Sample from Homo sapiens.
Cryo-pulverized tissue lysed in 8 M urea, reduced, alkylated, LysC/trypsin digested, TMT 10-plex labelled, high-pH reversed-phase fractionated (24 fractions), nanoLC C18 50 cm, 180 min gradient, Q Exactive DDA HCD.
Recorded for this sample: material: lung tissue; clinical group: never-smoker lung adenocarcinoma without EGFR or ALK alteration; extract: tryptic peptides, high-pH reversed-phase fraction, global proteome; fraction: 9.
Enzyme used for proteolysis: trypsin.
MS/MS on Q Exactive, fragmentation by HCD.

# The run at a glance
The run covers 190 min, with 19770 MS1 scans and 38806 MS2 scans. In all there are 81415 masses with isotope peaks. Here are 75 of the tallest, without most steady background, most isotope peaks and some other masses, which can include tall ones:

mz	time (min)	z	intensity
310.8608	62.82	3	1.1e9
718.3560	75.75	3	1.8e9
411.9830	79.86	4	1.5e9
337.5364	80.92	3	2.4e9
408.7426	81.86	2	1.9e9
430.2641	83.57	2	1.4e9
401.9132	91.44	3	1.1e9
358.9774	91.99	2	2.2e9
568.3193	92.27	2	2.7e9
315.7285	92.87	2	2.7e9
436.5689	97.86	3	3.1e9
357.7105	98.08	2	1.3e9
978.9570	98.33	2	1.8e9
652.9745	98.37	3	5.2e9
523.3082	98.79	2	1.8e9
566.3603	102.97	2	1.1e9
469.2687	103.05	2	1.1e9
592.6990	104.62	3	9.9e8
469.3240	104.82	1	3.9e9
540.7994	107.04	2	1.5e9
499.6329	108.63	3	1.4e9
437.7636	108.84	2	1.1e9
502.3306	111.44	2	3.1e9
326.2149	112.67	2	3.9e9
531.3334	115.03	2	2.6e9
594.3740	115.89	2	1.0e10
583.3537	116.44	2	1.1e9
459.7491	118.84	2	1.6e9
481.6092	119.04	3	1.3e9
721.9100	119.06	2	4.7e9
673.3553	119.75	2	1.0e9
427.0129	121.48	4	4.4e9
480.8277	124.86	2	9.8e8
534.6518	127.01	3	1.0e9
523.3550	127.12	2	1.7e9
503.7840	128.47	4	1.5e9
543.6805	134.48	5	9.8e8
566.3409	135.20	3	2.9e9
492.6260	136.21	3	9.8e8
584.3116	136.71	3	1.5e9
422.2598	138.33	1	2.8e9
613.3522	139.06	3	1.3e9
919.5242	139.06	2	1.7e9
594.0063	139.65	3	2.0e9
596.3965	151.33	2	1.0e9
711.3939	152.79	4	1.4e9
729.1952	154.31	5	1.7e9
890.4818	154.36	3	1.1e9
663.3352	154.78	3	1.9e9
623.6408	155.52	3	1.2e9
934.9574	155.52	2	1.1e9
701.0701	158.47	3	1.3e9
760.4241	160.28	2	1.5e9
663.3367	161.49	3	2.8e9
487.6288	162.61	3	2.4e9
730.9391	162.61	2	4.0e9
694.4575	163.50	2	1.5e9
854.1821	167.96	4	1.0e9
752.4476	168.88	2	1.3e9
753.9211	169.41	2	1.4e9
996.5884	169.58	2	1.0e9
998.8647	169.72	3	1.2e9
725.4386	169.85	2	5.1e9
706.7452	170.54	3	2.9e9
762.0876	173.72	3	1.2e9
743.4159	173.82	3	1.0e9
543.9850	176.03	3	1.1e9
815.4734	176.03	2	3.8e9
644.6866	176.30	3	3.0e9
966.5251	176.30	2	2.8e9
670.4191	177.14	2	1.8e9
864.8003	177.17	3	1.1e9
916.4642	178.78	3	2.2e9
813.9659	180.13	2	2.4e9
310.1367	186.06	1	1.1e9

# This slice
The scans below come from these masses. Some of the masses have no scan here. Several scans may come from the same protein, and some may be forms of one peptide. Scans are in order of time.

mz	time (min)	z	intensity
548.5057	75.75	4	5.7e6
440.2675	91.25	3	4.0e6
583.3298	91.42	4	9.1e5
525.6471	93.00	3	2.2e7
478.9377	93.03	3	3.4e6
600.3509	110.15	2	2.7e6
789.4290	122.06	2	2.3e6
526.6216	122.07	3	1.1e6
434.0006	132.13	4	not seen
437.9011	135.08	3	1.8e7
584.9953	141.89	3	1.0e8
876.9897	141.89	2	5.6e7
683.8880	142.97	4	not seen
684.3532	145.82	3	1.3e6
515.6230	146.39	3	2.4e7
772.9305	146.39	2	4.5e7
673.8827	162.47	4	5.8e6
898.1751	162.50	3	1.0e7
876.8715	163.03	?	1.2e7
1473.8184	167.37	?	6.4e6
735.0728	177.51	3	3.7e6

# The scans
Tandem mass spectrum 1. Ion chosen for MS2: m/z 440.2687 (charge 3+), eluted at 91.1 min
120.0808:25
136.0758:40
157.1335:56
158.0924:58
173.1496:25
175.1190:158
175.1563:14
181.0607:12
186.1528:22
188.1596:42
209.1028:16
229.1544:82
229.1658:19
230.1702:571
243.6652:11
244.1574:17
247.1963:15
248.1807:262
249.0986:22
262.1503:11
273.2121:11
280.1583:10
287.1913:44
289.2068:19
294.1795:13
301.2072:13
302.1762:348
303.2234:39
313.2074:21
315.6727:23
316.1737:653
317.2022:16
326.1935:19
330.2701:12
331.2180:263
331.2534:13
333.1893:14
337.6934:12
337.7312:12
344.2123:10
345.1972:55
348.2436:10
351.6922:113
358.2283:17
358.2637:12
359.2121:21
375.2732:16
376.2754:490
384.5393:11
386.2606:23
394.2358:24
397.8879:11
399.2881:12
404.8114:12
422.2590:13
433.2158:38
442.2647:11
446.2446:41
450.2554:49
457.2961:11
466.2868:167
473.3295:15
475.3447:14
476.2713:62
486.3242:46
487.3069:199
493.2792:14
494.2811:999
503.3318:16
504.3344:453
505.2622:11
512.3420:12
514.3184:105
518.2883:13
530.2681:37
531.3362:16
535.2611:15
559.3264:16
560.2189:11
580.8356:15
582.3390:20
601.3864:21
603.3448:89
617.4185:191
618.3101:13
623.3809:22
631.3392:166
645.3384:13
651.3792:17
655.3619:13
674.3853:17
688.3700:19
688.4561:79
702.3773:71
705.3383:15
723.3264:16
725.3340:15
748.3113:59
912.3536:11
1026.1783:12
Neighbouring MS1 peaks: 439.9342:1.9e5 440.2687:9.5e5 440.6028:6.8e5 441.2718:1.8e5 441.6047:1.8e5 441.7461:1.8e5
Possible sequences: {"(+229.16)-TYHAIQK(+229.16)": "99%"}
Peak annotations:
imm. Y: 136.0758
internal HA: 209.1028
intact tag: 230.1702
y2-NH3(2+): 244.1574
a1: 303.2234
b3(2+): 316.1737
b1: 331.2180
b4(2+): 351.6922
y1-H2O: 358.2637
y1: 376.2754
a2: 466.2868
b2-H2O: 476.2713
y2-H2O: 486.3242
y2-NH3: 487.3069
b2: 494.2811
y2: 504.3344
a3: 603.3448
y3: 617.4185
b3: 631.3392
a4: 674.3853
y4: 688.4561
b4: 702.3773

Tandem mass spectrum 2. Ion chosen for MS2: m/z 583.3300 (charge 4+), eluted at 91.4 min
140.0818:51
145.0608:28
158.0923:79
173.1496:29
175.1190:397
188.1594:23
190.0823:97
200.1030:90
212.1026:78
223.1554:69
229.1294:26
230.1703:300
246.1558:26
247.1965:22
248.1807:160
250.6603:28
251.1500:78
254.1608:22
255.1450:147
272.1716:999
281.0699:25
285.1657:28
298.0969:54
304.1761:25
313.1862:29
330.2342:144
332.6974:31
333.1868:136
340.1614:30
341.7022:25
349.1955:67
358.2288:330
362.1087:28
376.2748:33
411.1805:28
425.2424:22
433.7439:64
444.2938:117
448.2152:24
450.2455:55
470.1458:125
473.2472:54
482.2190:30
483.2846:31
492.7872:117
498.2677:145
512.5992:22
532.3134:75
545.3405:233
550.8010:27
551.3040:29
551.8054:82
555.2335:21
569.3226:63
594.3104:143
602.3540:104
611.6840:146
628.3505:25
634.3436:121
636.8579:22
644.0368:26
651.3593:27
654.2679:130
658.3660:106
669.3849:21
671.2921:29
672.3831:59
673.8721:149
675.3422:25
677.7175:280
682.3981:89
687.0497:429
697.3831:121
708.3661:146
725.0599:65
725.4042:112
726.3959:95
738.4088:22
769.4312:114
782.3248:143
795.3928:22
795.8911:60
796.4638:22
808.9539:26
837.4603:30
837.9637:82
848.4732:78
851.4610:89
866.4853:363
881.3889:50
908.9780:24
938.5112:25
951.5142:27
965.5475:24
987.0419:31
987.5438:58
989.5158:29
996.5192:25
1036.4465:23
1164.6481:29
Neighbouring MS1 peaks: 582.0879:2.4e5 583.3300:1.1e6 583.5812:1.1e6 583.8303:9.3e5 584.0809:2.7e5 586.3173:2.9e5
Possible sequences: {"(+229.16)-QPNQPLRPADK(+229.16)EPEPR": "99%"}
Peak annotations:
y1-NH3: 158.0923
y1: 175.1190
internal PN: 212.1026
intact tag: 230.1703
y2-H2O: 254.1608
y2-NH3: 255.1450
y2: 272.1716
a1: 330.2342
internal PNQ: 340.1614
b1: 358.2288
y6(2+): 492.7872
y4: 498.2677
b7(2+): 532.3134
b3: 569.3226
b12(3+): 611.6840
y9(2+): 634.3436
b13(3+): 644.0368
y15(3+): 658.3660
a4: 669.3849
b10(2+): 673.8721
b14(3+): 687.0497
b4: 697.3831
y12-NH3(2+): 808.9539
y14(2+): 938.5112
b13(2+): 965.5475
y15(2+): 987.0419
y15(2+) isotope: 987.5438
Likely interfering peptide: (+229.16)-NRVIGSGC(+57.02)NLDSAR [z=3] - y2 246.1558, y3 333.1868, y4 448.2152, y6 675.3422, y10 1036.4465

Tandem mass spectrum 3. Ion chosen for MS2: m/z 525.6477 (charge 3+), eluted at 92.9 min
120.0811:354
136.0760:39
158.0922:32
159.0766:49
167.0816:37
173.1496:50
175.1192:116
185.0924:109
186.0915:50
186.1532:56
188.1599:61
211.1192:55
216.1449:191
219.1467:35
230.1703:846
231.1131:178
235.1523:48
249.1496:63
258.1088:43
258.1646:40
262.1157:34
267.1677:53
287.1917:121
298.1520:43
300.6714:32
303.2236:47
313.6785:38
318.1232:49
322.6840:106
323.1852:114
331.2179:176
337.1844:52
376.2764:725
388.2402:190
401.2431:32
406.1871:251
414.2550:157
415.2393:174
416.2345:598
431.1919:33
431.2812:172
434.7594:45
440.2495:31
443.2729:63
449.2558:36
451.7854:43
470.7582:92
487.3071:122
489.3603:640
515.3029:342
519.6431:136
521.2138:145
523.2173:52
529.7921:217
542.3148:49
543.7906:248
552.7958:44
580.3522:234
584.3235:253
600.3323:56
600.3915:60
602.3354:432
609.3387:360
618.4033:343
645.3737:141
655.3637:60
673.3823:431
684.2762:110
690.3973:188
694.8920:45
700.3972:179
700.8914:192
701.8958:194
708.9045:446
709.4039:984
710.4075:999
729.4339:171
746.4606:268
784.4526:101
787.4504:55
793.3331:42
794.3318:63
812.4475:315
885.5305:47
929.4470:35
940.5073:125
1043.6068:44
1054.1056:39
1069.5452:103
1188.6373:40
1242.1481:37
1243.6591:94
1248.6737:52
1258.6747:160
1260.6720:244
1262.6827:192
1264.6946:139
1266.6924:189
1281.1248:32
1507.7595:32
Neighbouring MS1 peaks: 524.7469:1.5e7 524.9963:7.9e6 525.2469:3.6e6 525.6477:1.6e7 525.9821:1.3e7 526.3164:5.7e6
Possible sequences: {"(+229.16)-GEVSARQELK(+229.16)": "99%"}
Peak annotations:
intact tag: 230.1703
b1: 287.1917
y1: 376.2764
a2: 388.2402
b6(2+): 415.2393
b2: 416.2345
y5-NH3(2+): 443.2729
y5(2+): 451.7854
b7-NH3(2+): 470.7582
y6(2+): 487.3071
y2: 489.3603
b3: 515.3029
prec-H2O(3+): 519.6431
b8(2+): 543.7906
y8(2+): 580.3522
b4-H2O: 584.3235
b9(2+): 600.3323
y3-H2O: 600.3915
b4: 602.3354
y3: 618.4033
b5-H2O: 655.3637
y4-NH3: 729.4339
y4: 746.4606
b6-NH3: 812.4475
y5-NH3: 885.5305
b7-NH3: 940.5073
y7-NH3: 1043.6068
b8-NH3: 1069.5452

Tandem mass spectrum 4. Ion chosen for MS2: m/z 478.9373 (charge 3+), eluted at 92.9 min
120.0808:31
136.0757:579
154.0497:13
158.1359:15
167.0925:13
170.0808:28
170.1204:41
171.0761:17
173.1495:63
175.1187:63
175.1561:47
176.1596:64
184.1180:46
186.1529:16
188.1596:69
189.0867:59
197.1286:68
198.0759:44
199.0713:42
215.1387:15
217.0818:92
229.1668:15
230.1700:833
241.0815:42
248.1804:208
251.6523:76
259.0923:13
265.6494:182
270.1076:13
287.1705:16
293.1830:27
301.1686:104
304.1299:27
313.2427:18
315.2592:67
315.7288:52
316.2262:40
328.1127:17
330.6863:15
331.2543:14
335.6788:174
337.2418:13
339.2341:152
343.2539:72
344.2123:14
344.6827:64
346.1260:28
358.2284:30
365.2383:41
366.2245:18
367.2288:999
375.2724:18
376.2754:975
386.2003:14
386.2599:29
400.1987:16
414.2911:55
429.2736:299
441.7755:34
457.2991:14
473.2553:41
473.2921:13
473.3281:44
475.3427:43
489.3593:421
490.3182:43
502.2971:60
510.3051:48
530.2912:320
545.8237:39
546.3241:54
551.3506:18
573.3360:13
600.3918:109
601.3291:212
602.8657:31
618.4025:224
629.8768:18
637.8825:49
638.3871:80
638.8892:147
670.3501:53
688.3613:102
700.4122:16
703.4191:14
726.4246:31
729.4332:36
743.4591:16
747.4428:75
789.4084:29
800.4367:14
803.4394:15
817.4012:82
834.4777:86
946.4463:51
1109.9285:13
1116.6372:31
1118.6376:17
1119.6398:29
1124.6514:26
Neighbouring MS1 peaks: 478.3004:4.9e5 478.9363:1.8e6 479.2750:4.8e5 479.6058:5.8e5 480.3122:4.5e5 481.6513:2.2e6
Possible sequences: {"(+229.16)-HYASEEIK(+229.16)": "99%"}
Peak annotations:
imm. Y: 136.0757
b1(2+): 184.1180
internal SE-CO: 189.0867
internal SE-H2O: 199.0713
internal SE: 217.0818
intact tag: 230.1700
internal EE-H2O: 241.0815
internal EE: 259.0923
b2(2+): 265.6494
b3(2+): 301.1686
internal SEE-H2O: 328.1127
b4-H2O(2+): 335.6788
a1: 339.2341
b4(2+): 344.6827
internal SEE: 346.1260
b1: 367.2288
y1: 376.2754
b5-H2O(2+): 400.1987
y2: 489.3593
a2: 502.2971
b2: 530.2912
a3: 573.3360
y3-H2O: 600.3918
b3: 601.3291
y3: 618.4025
b4-H2O: 670.3501
b4: 688.3613
y4-H2O: 729.4332
y4: 747.4428
a5: 789.4084
b5: 817.4012
y5: 834.4777
b6: 946.4463

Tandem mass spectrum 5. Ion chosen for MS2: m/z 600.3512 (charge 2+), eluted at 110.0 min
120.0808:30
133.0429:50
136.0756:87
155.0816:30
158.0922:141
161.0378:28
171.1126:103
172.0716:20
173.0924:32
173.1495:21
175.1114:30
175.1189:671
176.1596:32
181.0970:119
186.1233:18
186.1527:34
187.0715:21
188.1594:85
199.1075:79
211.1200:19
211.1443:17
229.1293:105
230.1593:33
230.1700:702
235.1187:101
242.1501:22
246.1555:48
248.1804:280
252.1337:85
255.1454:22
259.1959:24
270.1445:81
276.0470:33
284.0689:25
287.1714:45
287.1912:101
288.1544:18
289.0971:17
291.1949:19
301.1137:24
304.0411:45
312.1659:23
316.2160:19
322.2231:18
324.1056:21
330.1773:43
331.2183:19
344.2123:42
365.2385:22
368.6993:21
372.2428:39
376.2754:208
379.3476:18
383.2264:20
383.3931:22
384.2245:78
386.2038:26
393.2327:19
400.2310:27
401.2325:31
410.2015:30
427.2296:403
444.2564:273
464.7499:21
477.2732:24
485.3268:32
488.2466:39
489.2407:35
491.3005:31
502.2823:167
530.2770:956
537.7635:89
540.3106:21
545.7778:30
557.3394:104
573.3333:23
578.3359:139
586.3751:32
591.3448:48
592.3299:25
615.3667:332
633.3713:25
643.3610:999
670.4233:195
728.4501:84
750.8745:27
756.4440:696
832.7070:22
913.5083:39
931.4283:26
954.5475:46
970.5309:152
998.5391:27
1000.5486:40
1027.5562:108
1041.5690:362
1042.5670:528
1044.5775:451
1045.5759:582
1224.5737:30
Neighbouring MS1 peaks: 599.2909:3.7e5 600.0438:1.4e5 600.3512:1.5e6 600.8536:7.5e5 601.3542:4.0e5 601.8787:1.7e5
Possible sequences: {"(+229.16)-GGGQ(+0.98)IIPTAR": "99%"}
Peak annotations:
internal TA-H2O: 155.0816
y1-NH3: 158.0922
internal PT-CO: 171.1126
internal TA: 173.0924
y1: 175.1189
internal PT-H2O: 181.0970
internal GQ(+0.98): 187.0715
internal PT: 199.1075
internal IP: 211.1443
y2-NH3: 229.1293
intact tag: 230.1700
y2: 246.1555
internal PTA-H2O: 252.1337
a1: 259.1959
internal PTA: 270.1445
b1: 287.1912
a2: 316.2160
y3-NH3: 330.1773
b2: 344.2123
b3-H2O: 383.2264
b3: 401.2325
y4-NH3: 427.2296
y4: 444.2564
a4: 502.2823
b4: 530.2770
y5-NH3: 540.3106
y5: 557.3394
prec-H2O(2+): 591.3448
a5: 615.3667
b5: 643.3610
y6: 670.4233
a6: 728.4501
b6: 756.4440
y9: 913.5083
b8: 954.5475

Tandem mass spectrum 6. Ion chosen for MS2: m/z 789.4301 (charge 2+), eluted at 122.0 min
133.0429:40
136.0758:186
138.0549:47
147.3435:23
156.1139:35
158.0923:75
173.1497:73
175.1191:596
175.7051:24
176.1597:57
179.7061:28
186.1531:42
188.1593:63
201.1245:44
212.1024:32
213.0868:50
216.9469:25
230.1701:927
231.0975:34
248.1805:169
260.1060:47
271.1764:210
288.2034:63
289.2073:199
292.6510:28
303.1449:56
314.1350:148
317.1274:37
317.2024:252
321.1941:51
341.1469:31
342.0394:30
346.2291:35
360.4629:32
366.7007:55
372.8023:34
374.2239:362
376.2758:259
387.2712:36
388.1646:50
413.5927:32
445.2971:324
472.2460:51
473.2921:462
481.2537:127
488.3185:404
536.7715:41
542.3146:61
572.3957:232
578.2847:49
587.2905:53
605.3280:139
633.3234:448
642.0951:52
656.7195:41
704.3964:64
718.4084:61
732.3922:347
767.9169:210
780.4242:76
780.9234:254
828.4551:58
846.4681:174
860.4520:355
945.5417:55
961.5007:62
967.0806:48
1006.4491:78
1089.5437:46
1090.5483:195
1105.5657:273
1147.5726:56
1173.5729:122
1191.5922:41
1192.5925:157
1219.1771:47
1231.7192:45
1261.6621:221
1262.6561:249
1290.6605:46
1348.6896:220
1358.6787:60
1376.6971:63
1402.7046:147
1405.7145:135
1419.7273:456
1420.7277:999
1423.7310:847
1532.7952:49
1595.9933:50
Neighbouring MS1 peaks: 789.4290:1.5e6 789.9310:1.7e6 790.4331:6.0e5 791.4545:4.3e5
Possible sequences: {"(+229.16)-SGVC(+57.02)VQTETVLR": "99%"}
Peak annotations:
imm. C(cam): 133.0429
y1-NH3: 158.0923
y1: 175.1191
internal TV: 201.1245
internal TE-H2O: 213.0868
intact tag: 230.1701
internal TE: 231.0975
internal VC(+57.02): 260.1060
y2-NH3: 271.1764
y2: 288.2034
a1: 289.2073
internal GVC(+57.02): 317.1274
b1: 317.2024
a2: 346.2291
b2: 374.2239
y3: 387.2712
internal C(+57.02)VQ: 388.1646
a3: 445.2971
b3: 473.2921
y4: 488.3185
a4: 605.3280
b4: 633.3234
a5: 704.3964
y6: 718.4084
b5: 732.3922
prec-H2O(2+): 780.4242
prec-NH3(2+): 780.9234
y7-H2O: 828.4551
y7: 846.4681
b6: 860.4520
y8: 945.5417
b7: 961.5007
b8: 1090.5483
y9: 1105.5657
b9-H2O: 1173.5729
b9: 1191.5922
y11: 1261.6621
a10: 1262.6561
b10: 1290.6605

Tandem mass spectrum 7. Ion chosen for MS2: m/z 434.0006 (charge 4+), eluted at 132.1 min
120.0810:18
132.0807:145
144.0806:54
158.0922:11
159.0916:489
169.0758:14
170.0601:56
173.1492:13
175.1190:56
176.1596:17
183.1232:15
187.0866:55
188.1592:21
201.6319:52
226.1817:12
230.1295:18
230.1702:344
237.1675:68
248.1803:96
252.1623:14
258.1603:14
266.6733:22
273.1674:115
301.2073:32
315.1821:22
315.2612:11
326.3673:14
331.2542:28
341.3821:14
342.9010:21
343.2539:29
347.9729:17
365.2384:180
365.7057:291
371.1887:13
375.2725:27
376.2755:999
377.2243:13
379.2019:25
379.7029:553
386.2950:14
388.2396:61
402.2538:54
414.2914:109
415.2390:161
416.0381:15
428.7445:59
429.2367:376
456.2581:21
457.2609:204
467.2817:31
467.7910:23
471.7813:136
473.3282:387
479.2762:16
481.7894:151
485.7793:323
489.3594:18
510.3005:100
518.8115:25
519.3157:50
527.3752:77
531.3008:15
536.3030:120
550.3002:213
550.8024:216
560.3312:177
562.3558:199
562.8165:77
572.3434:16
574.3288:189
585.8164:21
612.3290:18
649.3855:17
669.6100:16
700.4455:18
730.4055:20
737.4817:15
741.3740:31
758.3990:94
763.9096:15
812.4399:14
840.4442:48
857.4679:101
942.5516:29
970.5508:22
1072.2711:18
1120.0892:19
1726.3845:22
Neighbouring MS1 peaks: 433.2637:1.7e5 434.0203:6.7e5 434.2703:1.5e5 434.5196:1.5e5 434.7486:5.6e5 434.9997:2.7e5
Possible sequences: {"(+229.16)-RENEVLEAWK(+229.16) as its M+1 isotope": "99%"}
Peak annotations:
imm. W: 159.0916
intact tag: 230.1702
b2(2+): 258.1603
y2-NH3(2+): 273.1674
b3(2+): 315.1821
b4-NH3(2+): 371.1887
y1: 376.2755
b4(2+): 379.7029
b5(2+): 429.2367
b6(2+): 485.7793
b7(2+): 550.3002
b7(2+) isotope: 550.8024
y2: 562.3558
b8(2+): 585.8164
b3-NH3: 612.3290
a4: 730.4055
b4-NH3: 741.3740
b4: 758.3990
b5-NH3: 840.4442
b5: 857.4679
a6: 942.5516
b6: 970.5508

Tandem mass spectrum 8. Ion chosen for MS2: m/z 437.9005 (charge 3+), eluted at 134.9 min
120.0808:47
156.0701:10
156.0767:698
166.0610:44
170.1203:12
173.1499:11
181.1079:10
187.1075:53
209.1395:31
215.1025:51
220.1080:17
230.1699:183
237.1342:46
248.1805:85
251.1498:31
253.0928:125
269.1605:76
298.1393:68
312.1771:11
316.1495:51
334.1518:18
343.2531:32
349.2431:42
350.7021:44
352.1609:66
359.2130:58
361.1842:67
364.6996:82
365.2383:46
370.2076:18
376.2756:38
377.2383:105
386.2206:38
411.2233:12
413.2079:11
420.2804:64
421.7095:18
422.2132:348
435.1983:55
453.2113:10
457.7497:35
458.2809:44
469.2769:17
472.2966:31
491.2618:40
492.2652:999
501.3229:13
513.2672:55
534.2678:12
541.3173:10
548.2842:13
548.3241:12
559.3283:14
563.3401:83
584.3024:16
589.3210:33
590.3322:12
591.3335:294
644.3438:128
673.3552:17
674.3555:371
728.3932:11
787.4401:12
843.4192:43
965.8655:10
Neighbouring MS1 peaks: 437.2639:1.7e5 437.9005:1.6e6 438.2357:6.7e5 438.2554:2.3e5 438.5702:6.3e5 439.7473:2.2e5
Possible sequences: {"(+229.16)-FDVHDVTLH": "99%"}
Peak annotations:
imm. F: 120.0808
y1: 156.0767
internal DV-CO: 187.1075
internal VH-CO: 209.1395
internal DV: 215.1025
intact tag: 230.1699
internal VH: 237.1342
y2-H2O: 251.1498
internal HD: 253.0928
y2: 269.1605
internal DVT-H2O: 298.1393
internal DVT: 316.1495
a1: 349.2431
internal DVH: 352.1609
y6(2+): 361.1842
b4(2+): 364.6996
y3: 370.2076
b1: 377.2383
b5-H2O(2+): 413.2079
b5(2+): 422.2132
internal HDVT: 453.2113
y4: 469.2769
b2: 492.2652
b7-H2O(2+): 513.2672
a3: 563.3401
y5: 584.3024
b3: 591.3335
b4: 728.3932
b5: 843.4192

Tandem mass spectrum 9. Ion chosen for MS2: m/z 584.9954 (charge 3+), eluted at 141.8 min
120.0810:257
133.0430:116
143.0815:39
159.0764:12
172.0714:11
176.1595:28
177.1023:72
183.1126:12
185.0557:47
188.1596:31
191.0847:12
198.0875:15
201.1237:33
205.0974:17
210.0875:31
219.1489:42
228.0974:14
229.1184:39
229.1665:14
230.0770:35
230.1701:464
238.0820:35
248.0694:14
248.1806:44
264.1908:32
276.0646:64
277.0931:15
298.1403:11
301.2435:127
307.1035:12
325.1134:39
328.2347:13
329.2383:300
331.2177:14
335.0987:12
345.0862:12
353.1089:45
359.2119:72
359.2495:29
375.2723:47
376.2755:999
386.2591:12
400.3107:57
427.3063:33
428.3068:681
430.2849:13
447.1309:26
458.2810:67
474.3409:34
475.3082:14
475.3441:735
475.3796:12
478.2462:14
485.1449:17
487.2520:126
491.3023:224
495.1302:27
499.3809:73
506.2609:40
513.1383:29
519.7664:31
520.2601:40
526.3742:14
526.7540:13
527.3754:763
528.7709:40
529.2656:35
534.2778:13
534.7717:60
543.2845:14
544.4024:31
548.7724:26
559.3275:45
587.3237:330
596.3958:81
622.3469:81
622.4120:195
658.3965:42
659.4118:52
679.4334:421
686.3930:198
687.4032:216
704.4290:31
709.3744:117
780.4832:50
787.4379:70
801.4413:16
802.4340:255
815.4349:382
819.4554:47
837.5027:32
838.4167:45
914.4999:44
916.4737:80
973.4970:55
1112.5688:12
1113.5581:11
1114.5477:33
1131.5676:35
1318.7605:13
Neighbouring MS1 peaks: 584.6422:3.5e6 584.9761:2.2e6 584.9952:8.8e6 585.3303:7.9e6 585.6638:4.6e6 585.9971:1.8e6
Possible sequences: {"(+229.16)-VVVC(+57.02)DNGTGFVK(+229.16)": "99%"}
Peak annotations:
imm. F: 120.0810
imm. C(cam): 133.0430
internal GT: 159.0764
internal NG: 172.0714
internal GF-CO: 177.1023
internal GF: 205.0974
internal DN: 230.0770
intact tag: 230.1701
internal C(+57.02)D-CO: 248.0694
internal C(+57.02)D: 276.0646
a1: 301.2435
b1: 329.2383
y1-NH3: 359.2495
y1: 376.2755
a2: 400.3107
b2: 428.3068
internal C(+57.02)DNG: 447.1309
y2: 475.3441
a3: 499.3809
b3: 527.3754
y3: 622.4120
a4: 659.4118
y4: 679.4334
b4: 687.4032
y5: 780.4832
b5: 802.4340
y6: 837.5027
b6: 916.4737
b7: 973.4970
b9-H2O: 1113.5581
b9-NH3: 1114.5477
b9: 1131.5676
Likely interfering peptide: (+229.16)-EVEVEVESMDK(+229.16) [z=3] - b2 458.2810, y2 491.3023, b3 587.3237, y3 622.3469, b4 686.3930, y4 709.3744, b5 815.4349, y5 838.4167, b6 914.4999

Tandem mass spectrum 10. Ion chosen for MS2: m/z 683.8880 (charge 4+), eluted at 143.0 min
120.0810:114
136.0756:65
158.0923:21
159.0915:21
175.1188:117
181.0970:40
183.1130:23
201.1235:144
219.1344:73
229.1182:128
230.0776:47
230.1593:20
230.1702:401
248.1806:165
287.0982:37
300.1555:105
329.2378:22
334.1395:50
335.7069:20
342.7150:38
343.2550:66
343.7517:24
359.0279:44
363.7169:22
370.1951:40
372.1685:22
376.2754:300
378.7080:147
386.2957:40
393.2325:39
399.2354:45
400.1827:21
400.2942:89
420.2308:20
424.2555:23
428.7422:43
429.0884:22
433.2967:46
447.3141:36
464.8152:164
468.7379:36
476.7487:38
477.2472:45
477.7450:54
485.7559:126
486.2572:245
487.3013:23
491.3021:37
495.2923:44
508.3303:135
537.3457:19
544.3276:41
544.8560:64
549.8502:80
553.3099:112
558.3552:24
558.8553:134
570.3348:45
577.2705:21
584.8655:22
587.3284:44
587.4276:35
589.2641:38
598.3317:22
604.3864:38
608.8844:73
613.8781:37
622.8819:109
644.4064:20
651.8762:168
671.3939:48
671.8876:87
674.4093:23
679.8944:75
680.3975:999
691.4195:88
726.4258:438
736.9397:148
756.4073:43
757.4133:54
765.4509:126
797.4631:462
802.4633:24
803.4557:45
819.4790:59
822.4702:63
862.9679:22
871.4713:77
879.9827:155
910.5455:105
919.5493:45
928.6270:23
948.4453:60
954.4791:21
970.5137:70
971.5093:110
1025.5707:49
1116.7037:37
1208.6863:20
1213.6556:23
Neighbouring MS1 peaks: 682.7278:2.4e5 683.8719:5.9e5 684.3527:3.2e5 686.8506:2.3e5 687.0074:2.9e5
Possible sequences: {"(+229.16)-K(+229.16)VIESTQDLGNDLAGVM(+15.99)ALQR": "90%"}
Peak annotations:
y1-NH3: 158.0923
y1: 175.1188
intact tag: 230.1702
internal GND: 287.0982
internal DLA: 300.1555
b2(2+): 343.7517
y3-NH3: 399.2354
internal DLGN: 400.1827
b3(2+): 400.2942
b4(2+): 464.8152
y4: 487.3013
b5(2+): 508.3303
b6-H2O(2+): 549.8502
b6(2+): 558.8553
y5-CH4SO: 570.3348
b1: 587.4276
b7-H2O(2+): 613.8781
b7(2+): 622.8819
b8-H2O(2+): 671.3939
b8-NH3(2+): 671.8876
b8(2+): 680.3975
y7-CH4SO: 726.4258
b9(2+): 736.9397
b10(2+): 765.4509
y8-CH4SO: 797.4631
b11(2+): 822.4702
b12-NH3(2+): 871.4713
b12(2+): 879.9827
y9-CH4SO: 910.5455
b4: 928.6270
y10-CH4SO: 1025.5707
b6: 1116.7037

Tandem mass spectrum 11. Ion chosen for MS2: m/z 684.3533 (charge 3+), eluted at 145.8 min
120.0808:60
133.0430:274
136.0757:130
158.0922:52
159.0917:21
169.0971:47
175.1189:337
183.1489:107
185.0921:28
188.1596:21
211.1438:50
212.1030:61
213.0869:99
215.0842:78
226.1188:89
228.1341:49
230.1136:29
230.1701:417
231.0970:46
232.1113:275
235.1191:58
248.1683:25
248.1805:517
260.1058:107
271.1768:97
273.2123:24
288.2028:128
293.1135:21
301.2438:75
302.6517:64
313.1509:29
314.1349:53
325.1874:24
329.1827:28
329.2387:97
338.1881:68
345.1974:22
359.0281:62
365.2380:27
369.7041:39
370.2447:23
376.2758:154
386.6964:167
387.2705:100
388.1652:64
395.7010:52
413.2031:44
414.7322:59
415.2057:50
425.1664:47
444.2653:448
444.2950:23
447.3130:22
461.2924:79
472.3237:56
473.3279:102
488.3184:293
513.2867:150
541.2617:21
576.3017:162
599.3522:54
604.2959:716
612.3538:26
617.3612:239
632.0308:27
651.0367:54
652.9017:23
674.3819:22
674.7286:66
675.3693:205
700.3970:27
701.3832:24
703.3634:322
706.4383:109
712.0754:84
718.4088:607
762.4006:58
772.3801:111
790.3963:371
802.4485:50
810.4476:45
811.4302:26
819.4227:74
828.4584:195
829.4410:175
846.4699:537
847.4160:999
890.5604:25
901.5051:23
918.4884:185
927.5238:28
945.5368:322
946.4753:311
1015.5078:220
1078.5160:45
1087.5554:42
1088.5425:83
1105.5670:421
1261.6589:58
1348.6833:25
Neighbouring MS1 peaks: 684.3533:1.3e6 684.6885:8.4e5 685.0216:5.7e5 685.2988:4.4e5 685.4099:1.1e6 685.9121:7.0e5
Against scan 6, the neutral mass is about 473.19 Da heavier. Shared peaks include scan 6's y2, y3, y4, y6, y7, y8, y9 and y11. Shifted by that mass: that scan's b1 to 790.3963 (b5 here), b2 to 847.4160 (b6 here).
Possible sequences: {"(+229.16)-VDC(+57.02)VSGVC(+57.02)VQTETVLR": "99%"}
Peak annotations:
imm. C(cam): 133.0430
y1-NH3: 158.0922
y1: 175.1189
internal QT-H2O: 212.1030
internal TE-H2O: 213.0869
internal VQ: 228.1341
internal QT: 230.1136
intact tag: 230.1701
internal TE: 231.0970
internal C(+57.02)V-CO: 232.1113
internal C(+57.02)V: 260.1058
y2-NH3: 271.1768
y2: 288.2028
a1: 301.2438
internal VQT: 329.1827
b1: 329.2387
y3-NH3: 370.2447
y3: 387.2705
internal C(+57.02)VQ: 388.1652
y7-H2O(2+): 414.7322
b2: 444.2653
y4: 488.3184
a3: 576.3017
y5-H2O: 599.3522
b3: 604.2959
y5: 617.3612
a4: 675.3693
y6-H2O: 700.3970
y6-NH3: 701.3832
b4: 703.3634
y6: 718.4088
a5: 762.4006
b5-H2O: 772.3801
b5: 790.3963
a6: 819.4227
y7-H2O: 828.4584
y7-NH3: 829.4410
y7: 846.4699
b6: 847.4160
y8-H2O: 927.5238
y8: 945.5368
y9-H2O: 1087.5554
y9-NH3: 1088.5425
y9: 1105.5670
y11: 1261.6589
y12: 1348.6833

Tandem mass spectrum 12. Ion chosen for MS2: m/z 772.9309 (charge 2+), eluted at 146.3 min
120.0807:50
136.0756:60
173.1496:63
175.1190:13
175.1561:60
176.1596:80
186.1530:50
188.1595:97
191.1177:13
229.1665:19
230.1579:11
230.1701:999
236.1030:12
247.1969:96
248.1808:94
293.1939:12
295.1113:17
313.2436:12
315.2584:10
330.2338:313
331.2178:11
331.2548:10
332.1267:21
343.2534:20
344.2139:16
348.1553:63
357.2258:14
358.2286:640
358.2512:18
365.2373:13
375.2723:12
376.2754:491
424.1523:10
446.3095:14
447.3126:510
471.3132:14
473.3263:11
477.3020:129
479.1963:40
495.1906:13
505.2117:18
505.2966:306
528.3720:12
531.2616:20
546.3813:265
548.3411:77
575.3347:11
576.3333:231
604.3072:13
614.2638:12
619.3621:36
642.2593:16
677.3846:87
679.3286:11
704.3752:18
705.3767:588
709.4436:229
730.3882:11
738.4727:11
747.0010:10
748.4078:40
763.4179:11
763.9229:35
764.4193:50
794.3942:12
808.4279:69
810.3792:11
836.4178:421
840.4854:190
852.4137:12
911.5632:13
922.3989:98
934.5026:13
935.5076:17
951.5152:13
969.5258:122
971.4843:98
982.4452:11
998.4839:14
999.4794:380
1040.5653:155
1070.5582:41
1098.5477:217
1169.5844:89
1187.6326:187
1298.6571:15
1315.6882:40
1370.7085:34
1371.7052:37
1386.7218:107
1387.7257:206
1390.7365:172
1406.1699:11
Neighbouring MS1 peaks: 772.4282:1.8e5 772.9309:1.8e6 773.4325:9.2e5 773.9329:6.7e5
Possible sequences: {"(+229.16)-QFAEMYVAK(+229.16)": "99%"}
Peak annotations:
imm. F: 120.0807
imm. Y: 136.0756
intact tag: 230.1701
internal MY: 295.1113
a1: 330.2338
internal AEM: 332.1267
internal FAE: 348.1553
b1: 358.2286
y1: 376.2754
internal EMY: 424.1523
y2: 447.3126
a2: 477.3020
internal FAEM: 479.1963
internal AEMY: 495.1906
b2: 505.2966
y3-H2O: 528.3720
y3: 546.3813
a3: 548.3411
b3: 576.3333
a4: 677.3846
b4: 705.3767
y4: 709.4436
prec-H2O(2+): 763.9229
prec-NH3(2+): 764.4193
b5: 836.4178
y5: 840.4854
y6-H2O: 951.5152
y6: 969.5258
a6: 971.4843
b6-NH3: 982.4452
b6: 999.4794
y7: 1040.5653
a7: 1070.5582
b7: 1098.5477
b8: 1169.5844
y8: 1187.6326

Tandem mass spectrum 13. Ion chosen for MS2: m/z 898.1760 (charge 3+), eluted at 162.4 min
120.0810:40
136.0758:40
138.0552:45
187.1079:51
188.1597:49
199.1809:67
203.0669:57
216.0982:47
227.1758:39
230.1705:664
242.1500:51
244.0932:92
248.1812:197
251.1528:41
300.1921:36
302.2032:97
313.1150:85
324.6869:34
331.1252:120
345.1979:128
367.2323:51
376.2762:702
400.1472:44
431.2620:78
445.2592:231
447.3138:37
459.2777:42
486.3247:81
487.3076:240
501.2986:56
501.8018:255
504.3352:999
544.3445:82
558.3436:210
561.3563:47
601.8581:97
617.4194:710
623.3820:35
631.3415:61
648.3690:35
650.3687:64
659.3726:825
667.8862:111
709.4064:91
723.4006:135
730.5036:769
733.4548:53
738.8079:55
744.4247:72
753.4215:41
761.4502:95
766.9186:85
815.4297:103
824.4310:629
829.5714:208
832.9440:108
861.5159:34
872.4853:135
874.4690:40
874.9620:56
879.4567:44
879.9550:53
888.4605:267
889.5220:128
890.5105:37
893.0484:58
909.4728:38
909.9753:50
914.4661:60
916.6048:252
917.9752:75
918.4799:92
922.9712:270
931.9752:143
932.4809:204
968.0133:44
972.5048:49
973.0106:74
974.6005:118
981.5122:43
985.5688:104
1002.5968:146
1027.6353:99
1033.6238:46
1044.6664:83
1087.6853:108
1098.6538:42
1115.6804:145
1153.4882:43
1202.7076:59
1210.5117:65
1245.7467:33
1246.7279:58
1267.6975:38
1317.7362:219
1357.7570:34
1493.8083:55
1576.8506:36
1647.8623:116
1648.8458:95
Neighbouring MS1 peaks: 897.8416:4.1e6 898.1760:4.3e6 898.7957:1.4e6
Possible sequences: {"(+229.16)-DRFIQLLSDQSDQSVLIQK(+229.16) as its M+1 isotope": "99%"}
Peak annotations:
imm. F: 120.0810
internal SV: 187.1079
internal LL-CO: 199.1809
internal SD: 203.0669
internal QS: 216.0982
internal LL: 227.1758
intact tag: 230.1705
b2-H2O(2+): 242.1500
internal DQ: 244.0932
b2(2+): 251.1528
internal SVL: 300.1921
internal SDQ-H2O: 313.1150
b3(2+): 324.6869
internal SDQ: 331.1252
b1: 345.1979
y1: 376.2762
b5(2+): 445.2592
y2-H2O: 486.3247
y2-NH3: 487.3076
b2: 501.2986
b6(2+): 501.8018
y2: 504.3352
b7(2+): 558.3436
b8(2+): 601.8581
y3: 617.4194
b3-NH3: 631.3415
b3: 648.3690
b9-H2O(2+): 650.3687
b9(2+): 659.3726
b10(2+): 723.4006
y4: 730.5036
a4: 733.4548
b4-NH3: 744.4247
b4: 761.4502
b11(2+): 766.9186
b12-H2O(2+): 815.4297
b12(2+): 824.4310
y5: 829.5714
b5-NH3: 872.4853
b13-H2O(2+): 879.4567
b13-NH3(2+): 879.9550
b13(2+): 888.4605
y6: 916.6048
b14-H2O(2+): 922.9712
b14(2+): 931.9752
b14(2+) isotope: 932.4809
b15-H2O(2+): 972.5048
b15-H2O(2+) isotope: 973.0106
a6: 974.6005
b15(2+): 981.5122
b6-NH3: 985.5688
b6: 1002.5968
y7-NH3: 1027.6353
y7: 1044.6664
a7: 1087.6853
b7-NH3: 1098.6538
b7: 1115.6804
b8: 1202.7076
y9: 1246.7279
b9: 1317.7362
y10-NH3: 1357.7570
y12: 1576.8506
b12: 1647.8623

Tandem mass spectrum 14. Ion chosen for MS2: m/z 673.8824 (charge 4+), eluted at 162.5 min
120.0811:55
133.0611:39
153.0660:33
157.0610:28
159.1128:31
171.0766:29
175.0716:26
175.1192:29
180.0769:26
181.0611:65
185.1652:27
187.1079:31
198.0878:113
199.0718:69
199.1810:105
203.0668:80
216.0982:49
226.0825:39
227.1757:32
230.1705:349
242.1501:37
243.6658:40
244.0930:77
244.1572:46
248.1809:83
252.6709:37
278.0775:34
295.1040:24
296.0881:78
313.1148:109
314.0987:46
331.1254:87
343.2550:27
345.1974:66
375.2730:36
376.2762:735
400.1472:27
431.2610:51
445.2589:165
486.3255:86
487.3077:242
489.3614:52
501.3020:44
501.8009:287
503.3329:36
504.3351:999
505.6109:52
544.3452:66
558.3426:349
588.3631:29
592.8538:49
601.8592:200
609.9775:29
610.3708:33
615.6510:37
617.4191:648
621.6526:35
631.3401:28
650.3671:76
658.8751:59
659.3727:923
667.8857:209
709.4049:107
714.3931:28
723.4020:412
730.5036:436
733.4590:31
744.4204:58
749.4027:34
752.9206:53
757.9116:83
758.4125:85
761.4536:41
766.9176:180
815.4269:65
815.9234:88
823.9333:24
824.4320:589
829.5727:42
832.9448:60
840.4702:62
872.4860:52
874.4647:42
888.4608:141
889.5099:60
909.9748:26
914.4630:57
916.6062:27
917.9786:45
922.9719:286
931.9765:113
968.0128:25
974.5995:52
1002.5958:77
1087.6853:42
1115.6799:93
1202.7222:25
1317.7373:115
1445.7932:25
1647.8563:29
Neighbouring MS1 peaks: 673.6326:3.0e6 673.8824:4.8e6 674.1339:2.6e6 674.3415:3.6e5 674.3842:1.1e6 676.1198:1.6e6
Possible sequences: {"(+229.16)-DRFIQLLSDQSDQSVLIQK(+229.16) as its M+1 isotope": "99%"}
Peak annotations:
imm. F: 120.0811
internal SV-CO: 159.1128
internal SD-CO: 175.0716
internal SV: 187.1079
internal QS-H2O: 198.0878
internal LL-CO: 199.1810
internal SD: 203.0668
internal QS: 216.0982
internal LL: 227.1757
intact tag: 230.1705
b2-H2O(2+): 242.1501
internal DQ: 244.0930
y2-NH3(2+): 244.1572
y2(2+): 252.6709
internal SDQ-H2O: 313.1148
internal SDQ: 331.1254
b1: 345.1974
y1: 376.2762
b5(2+): 445.2589
y2-H2O: 486.3255
y2-NH3: 487.3077
b2: 501.3020
b6(2+): 501.8009
y2: 504.3351
b7(2+): 558.3426
b8-H2O(2+): 592.8538
b8(2+): 601.8592
y3: 617.4191
b3-NH3: 631.3401
b9-H2O(2+): 650.3671
b9(2+): 659.3727
b10-H2O(2+): 714.3931
b10(2+): 723.4020
y4: 730.5036
a4: 733.4590
b4-NH3: 744.4204
b11-H2O(2+): 757.9116
b11-H2O(2+) isotope: 758.4125
b4: 761.4536
b11(2+): 766.9176
b12-H2O(2+): 815.4269
b12-NH3(2+): 815.9234
b12(2+): 824.4320
y5: 829.5727
b5-NH3: 872.4860
b13(2+): 888.4608
b5: 889.5099
y6: 916.6062
b14-H2O(2+): 922.9719
b14(2+): 931.9765
a6: 974.5995
b6: 1002.5958
a7: 1087.6853
b7: 1115.6799
b9: 1317.7373
b10: 1445.7932
b12: 1647.8563

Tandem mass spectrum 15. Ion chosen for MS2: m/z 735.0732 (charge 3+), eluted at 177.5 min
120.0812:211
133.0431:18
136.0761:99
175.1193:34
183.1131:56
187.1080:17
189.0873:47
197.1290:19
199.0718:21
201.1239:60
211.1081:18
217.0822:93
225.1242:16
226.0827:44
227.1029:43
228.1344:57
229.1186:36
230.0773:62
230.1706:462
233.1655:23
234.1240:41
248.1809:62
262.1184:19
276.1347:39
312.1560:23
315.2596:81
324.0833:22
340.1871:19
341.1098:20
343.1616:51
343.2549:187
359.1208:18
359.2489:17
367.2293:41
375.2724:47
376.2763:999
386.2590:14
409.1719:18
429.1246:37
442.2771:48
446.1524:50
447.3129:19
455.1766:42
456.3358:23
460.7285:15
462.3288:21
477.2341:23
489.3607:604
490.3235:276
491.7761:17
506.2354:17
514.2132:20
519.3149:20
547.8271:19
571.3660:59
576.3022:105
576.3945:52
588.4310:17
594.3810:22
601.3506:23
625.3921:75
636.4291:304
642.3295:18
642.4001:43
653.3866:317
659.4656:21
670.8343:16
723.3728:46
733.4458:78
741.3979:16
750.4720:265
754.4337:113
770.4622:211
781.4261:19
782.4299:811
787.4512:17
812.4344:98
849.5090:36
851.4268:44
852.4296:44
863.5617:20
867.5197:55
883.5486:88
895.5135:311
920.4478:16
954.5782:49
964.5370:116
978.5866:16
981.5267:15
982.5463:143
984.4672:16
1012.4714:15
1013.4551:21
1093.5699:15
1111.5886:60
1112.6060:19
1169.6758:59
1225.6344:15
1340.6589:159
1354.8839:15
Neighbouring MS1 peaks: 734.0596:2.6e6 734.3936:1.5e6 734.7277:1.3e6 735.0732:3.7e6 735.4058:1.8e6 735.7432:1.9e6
Possible sequences: {"(+229.16)-LFYELSENDLNFIK(+229.16)": "99%"}
Peak annotations:
imm. F: 120.0812
imm. Y: 136.0761
internal LS-H2O: 183.1131
internal SE-CO: 189.0873
internal SE-H2O: 199.0718
internal LS: 201.1239
internal SE: 217.0822
internal LN: 228.1344
internal DL: 229.1186
internal ND: 230.0773
intact tag: 230.1706
internal NF-CO: 234.1240
internal NF: 262.1184
a1: 315.2596
internal END-H2O: 341.1098
internal NDL: 343.1616
b1: 343.2549
internal END: 359.1208
y1-NH3: 359.2489
y4-NH3(2+): 367.2293
y1: 376.2763
internal SEND: 446.1524
a2: 462.3288
y2: 489.3607
b2: 490.3235
a3: 625.3921
y3: 636.4291
b3: 653.3866
y4-NH3: 733.4458
y4: 750.4720
a4: 754.4337
b4: 782.4299
y5: 863.5617
a5: 867.5197
b5: 895.5135
b6-H2O: 964.5370
y6: 978.5866
b6: 982.5463
b7-H2O: 1093.5699
b7: 1111.5886
b8: 1225.6344
b9: 1340.6589

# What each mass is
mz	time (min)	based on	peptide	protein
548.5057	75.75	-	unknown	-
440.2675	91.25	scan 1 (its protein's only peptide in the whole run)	(+229.16)-TYHAIQK(+229.16)	SUPV3L1 (rests on one peptide)
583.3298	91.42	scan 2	(+229.16)-QPNQPLRPADK(+229.16)EPEPR	RBM6
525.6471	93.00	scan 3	(+229.16)-GEVSARQELK(+229.16)	EEF2
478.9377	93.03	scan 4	(+229.16)-HYASEEIK(+229.16)	SPTBN1
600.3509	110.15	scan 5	(+229.16)-GGGQ(+0.98)IIPTAR	EEF2 (or a close relative)
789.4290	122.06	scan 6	(+229.16)-SGVC(+57.02)VQTETVLR	EEF2
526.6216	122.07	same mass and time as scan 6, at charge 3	(+229.16)-SGVC(+57.02)VQTETVLR	EEF2
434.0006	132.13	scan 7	(+229.16)-RENEVLEAWK(+229.16) as its M+1 isotope	SPTBN1
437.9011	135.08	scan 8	(+229.16)-FDVHDVTLH	EEF2
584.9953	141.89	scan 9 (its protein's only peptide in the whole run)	(+229.16)-VVVC(+57.02)DNGTGFVK(+229.16)	ACTR2 (rests on one peptide)
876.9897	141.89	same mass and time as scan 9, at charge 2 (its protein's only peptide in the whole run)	(+229.16)-VVVC(+57.02)DNGTGFVK(+229.16)	ACTR2 (rests on one peptide)
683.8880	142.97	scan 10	(+229.16)-K(+229.16)VIESTQDLGNDLAGVM(+15.99)ALQR	SPTBN1
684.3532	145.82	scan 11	(+229.16)-VDC(+57.02)VSGVC(+57.02)VQTETVLR	EEF2
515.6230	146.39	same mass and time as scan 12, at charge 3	(+229.16)-QFAEMYVAK(+229.16)	EEF2
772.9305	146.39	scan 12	(+229.16)-QFAEMYVAK(+229.16)	EEF2
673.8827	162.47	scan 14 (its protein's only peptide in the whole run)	(+229.16)-DRFIQLLSDQSDQSVLIQK(+229.16) as its M+1 isotope	IPO7 (rests on one peptide)
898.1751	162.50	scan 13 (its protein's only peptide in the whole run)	(+229.16)-DRFIQLLSDQSDQSVLIQK(+229.16) as its M+1 isotope	IPO7 (rests on one peptide)
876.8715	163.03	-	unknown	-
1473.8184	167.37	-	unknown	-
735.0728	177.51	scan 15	(+229.16)-LFYELSENDLNFIK(+229.16)	EEF2

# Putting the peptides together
- Scans 3, 5, 6, 8, 11, 12 and 15: 7 peptides of Elongation factor 2 (EEF2, P13639). These scans cover residues 77-90, 129-144, 227-235, 620-629, 702-710 and 717-726 of its 858 residues. 1 of the peptides could also come from a close relative.
- Scans 4, 7 and 10: 3 peptides of Spectrin beta chain, non-erythrocytic 1 (SPTBN1, Q01082). These scans cover residues 976-996, 1885-1894 and 1982-1989 of its 2364 residues.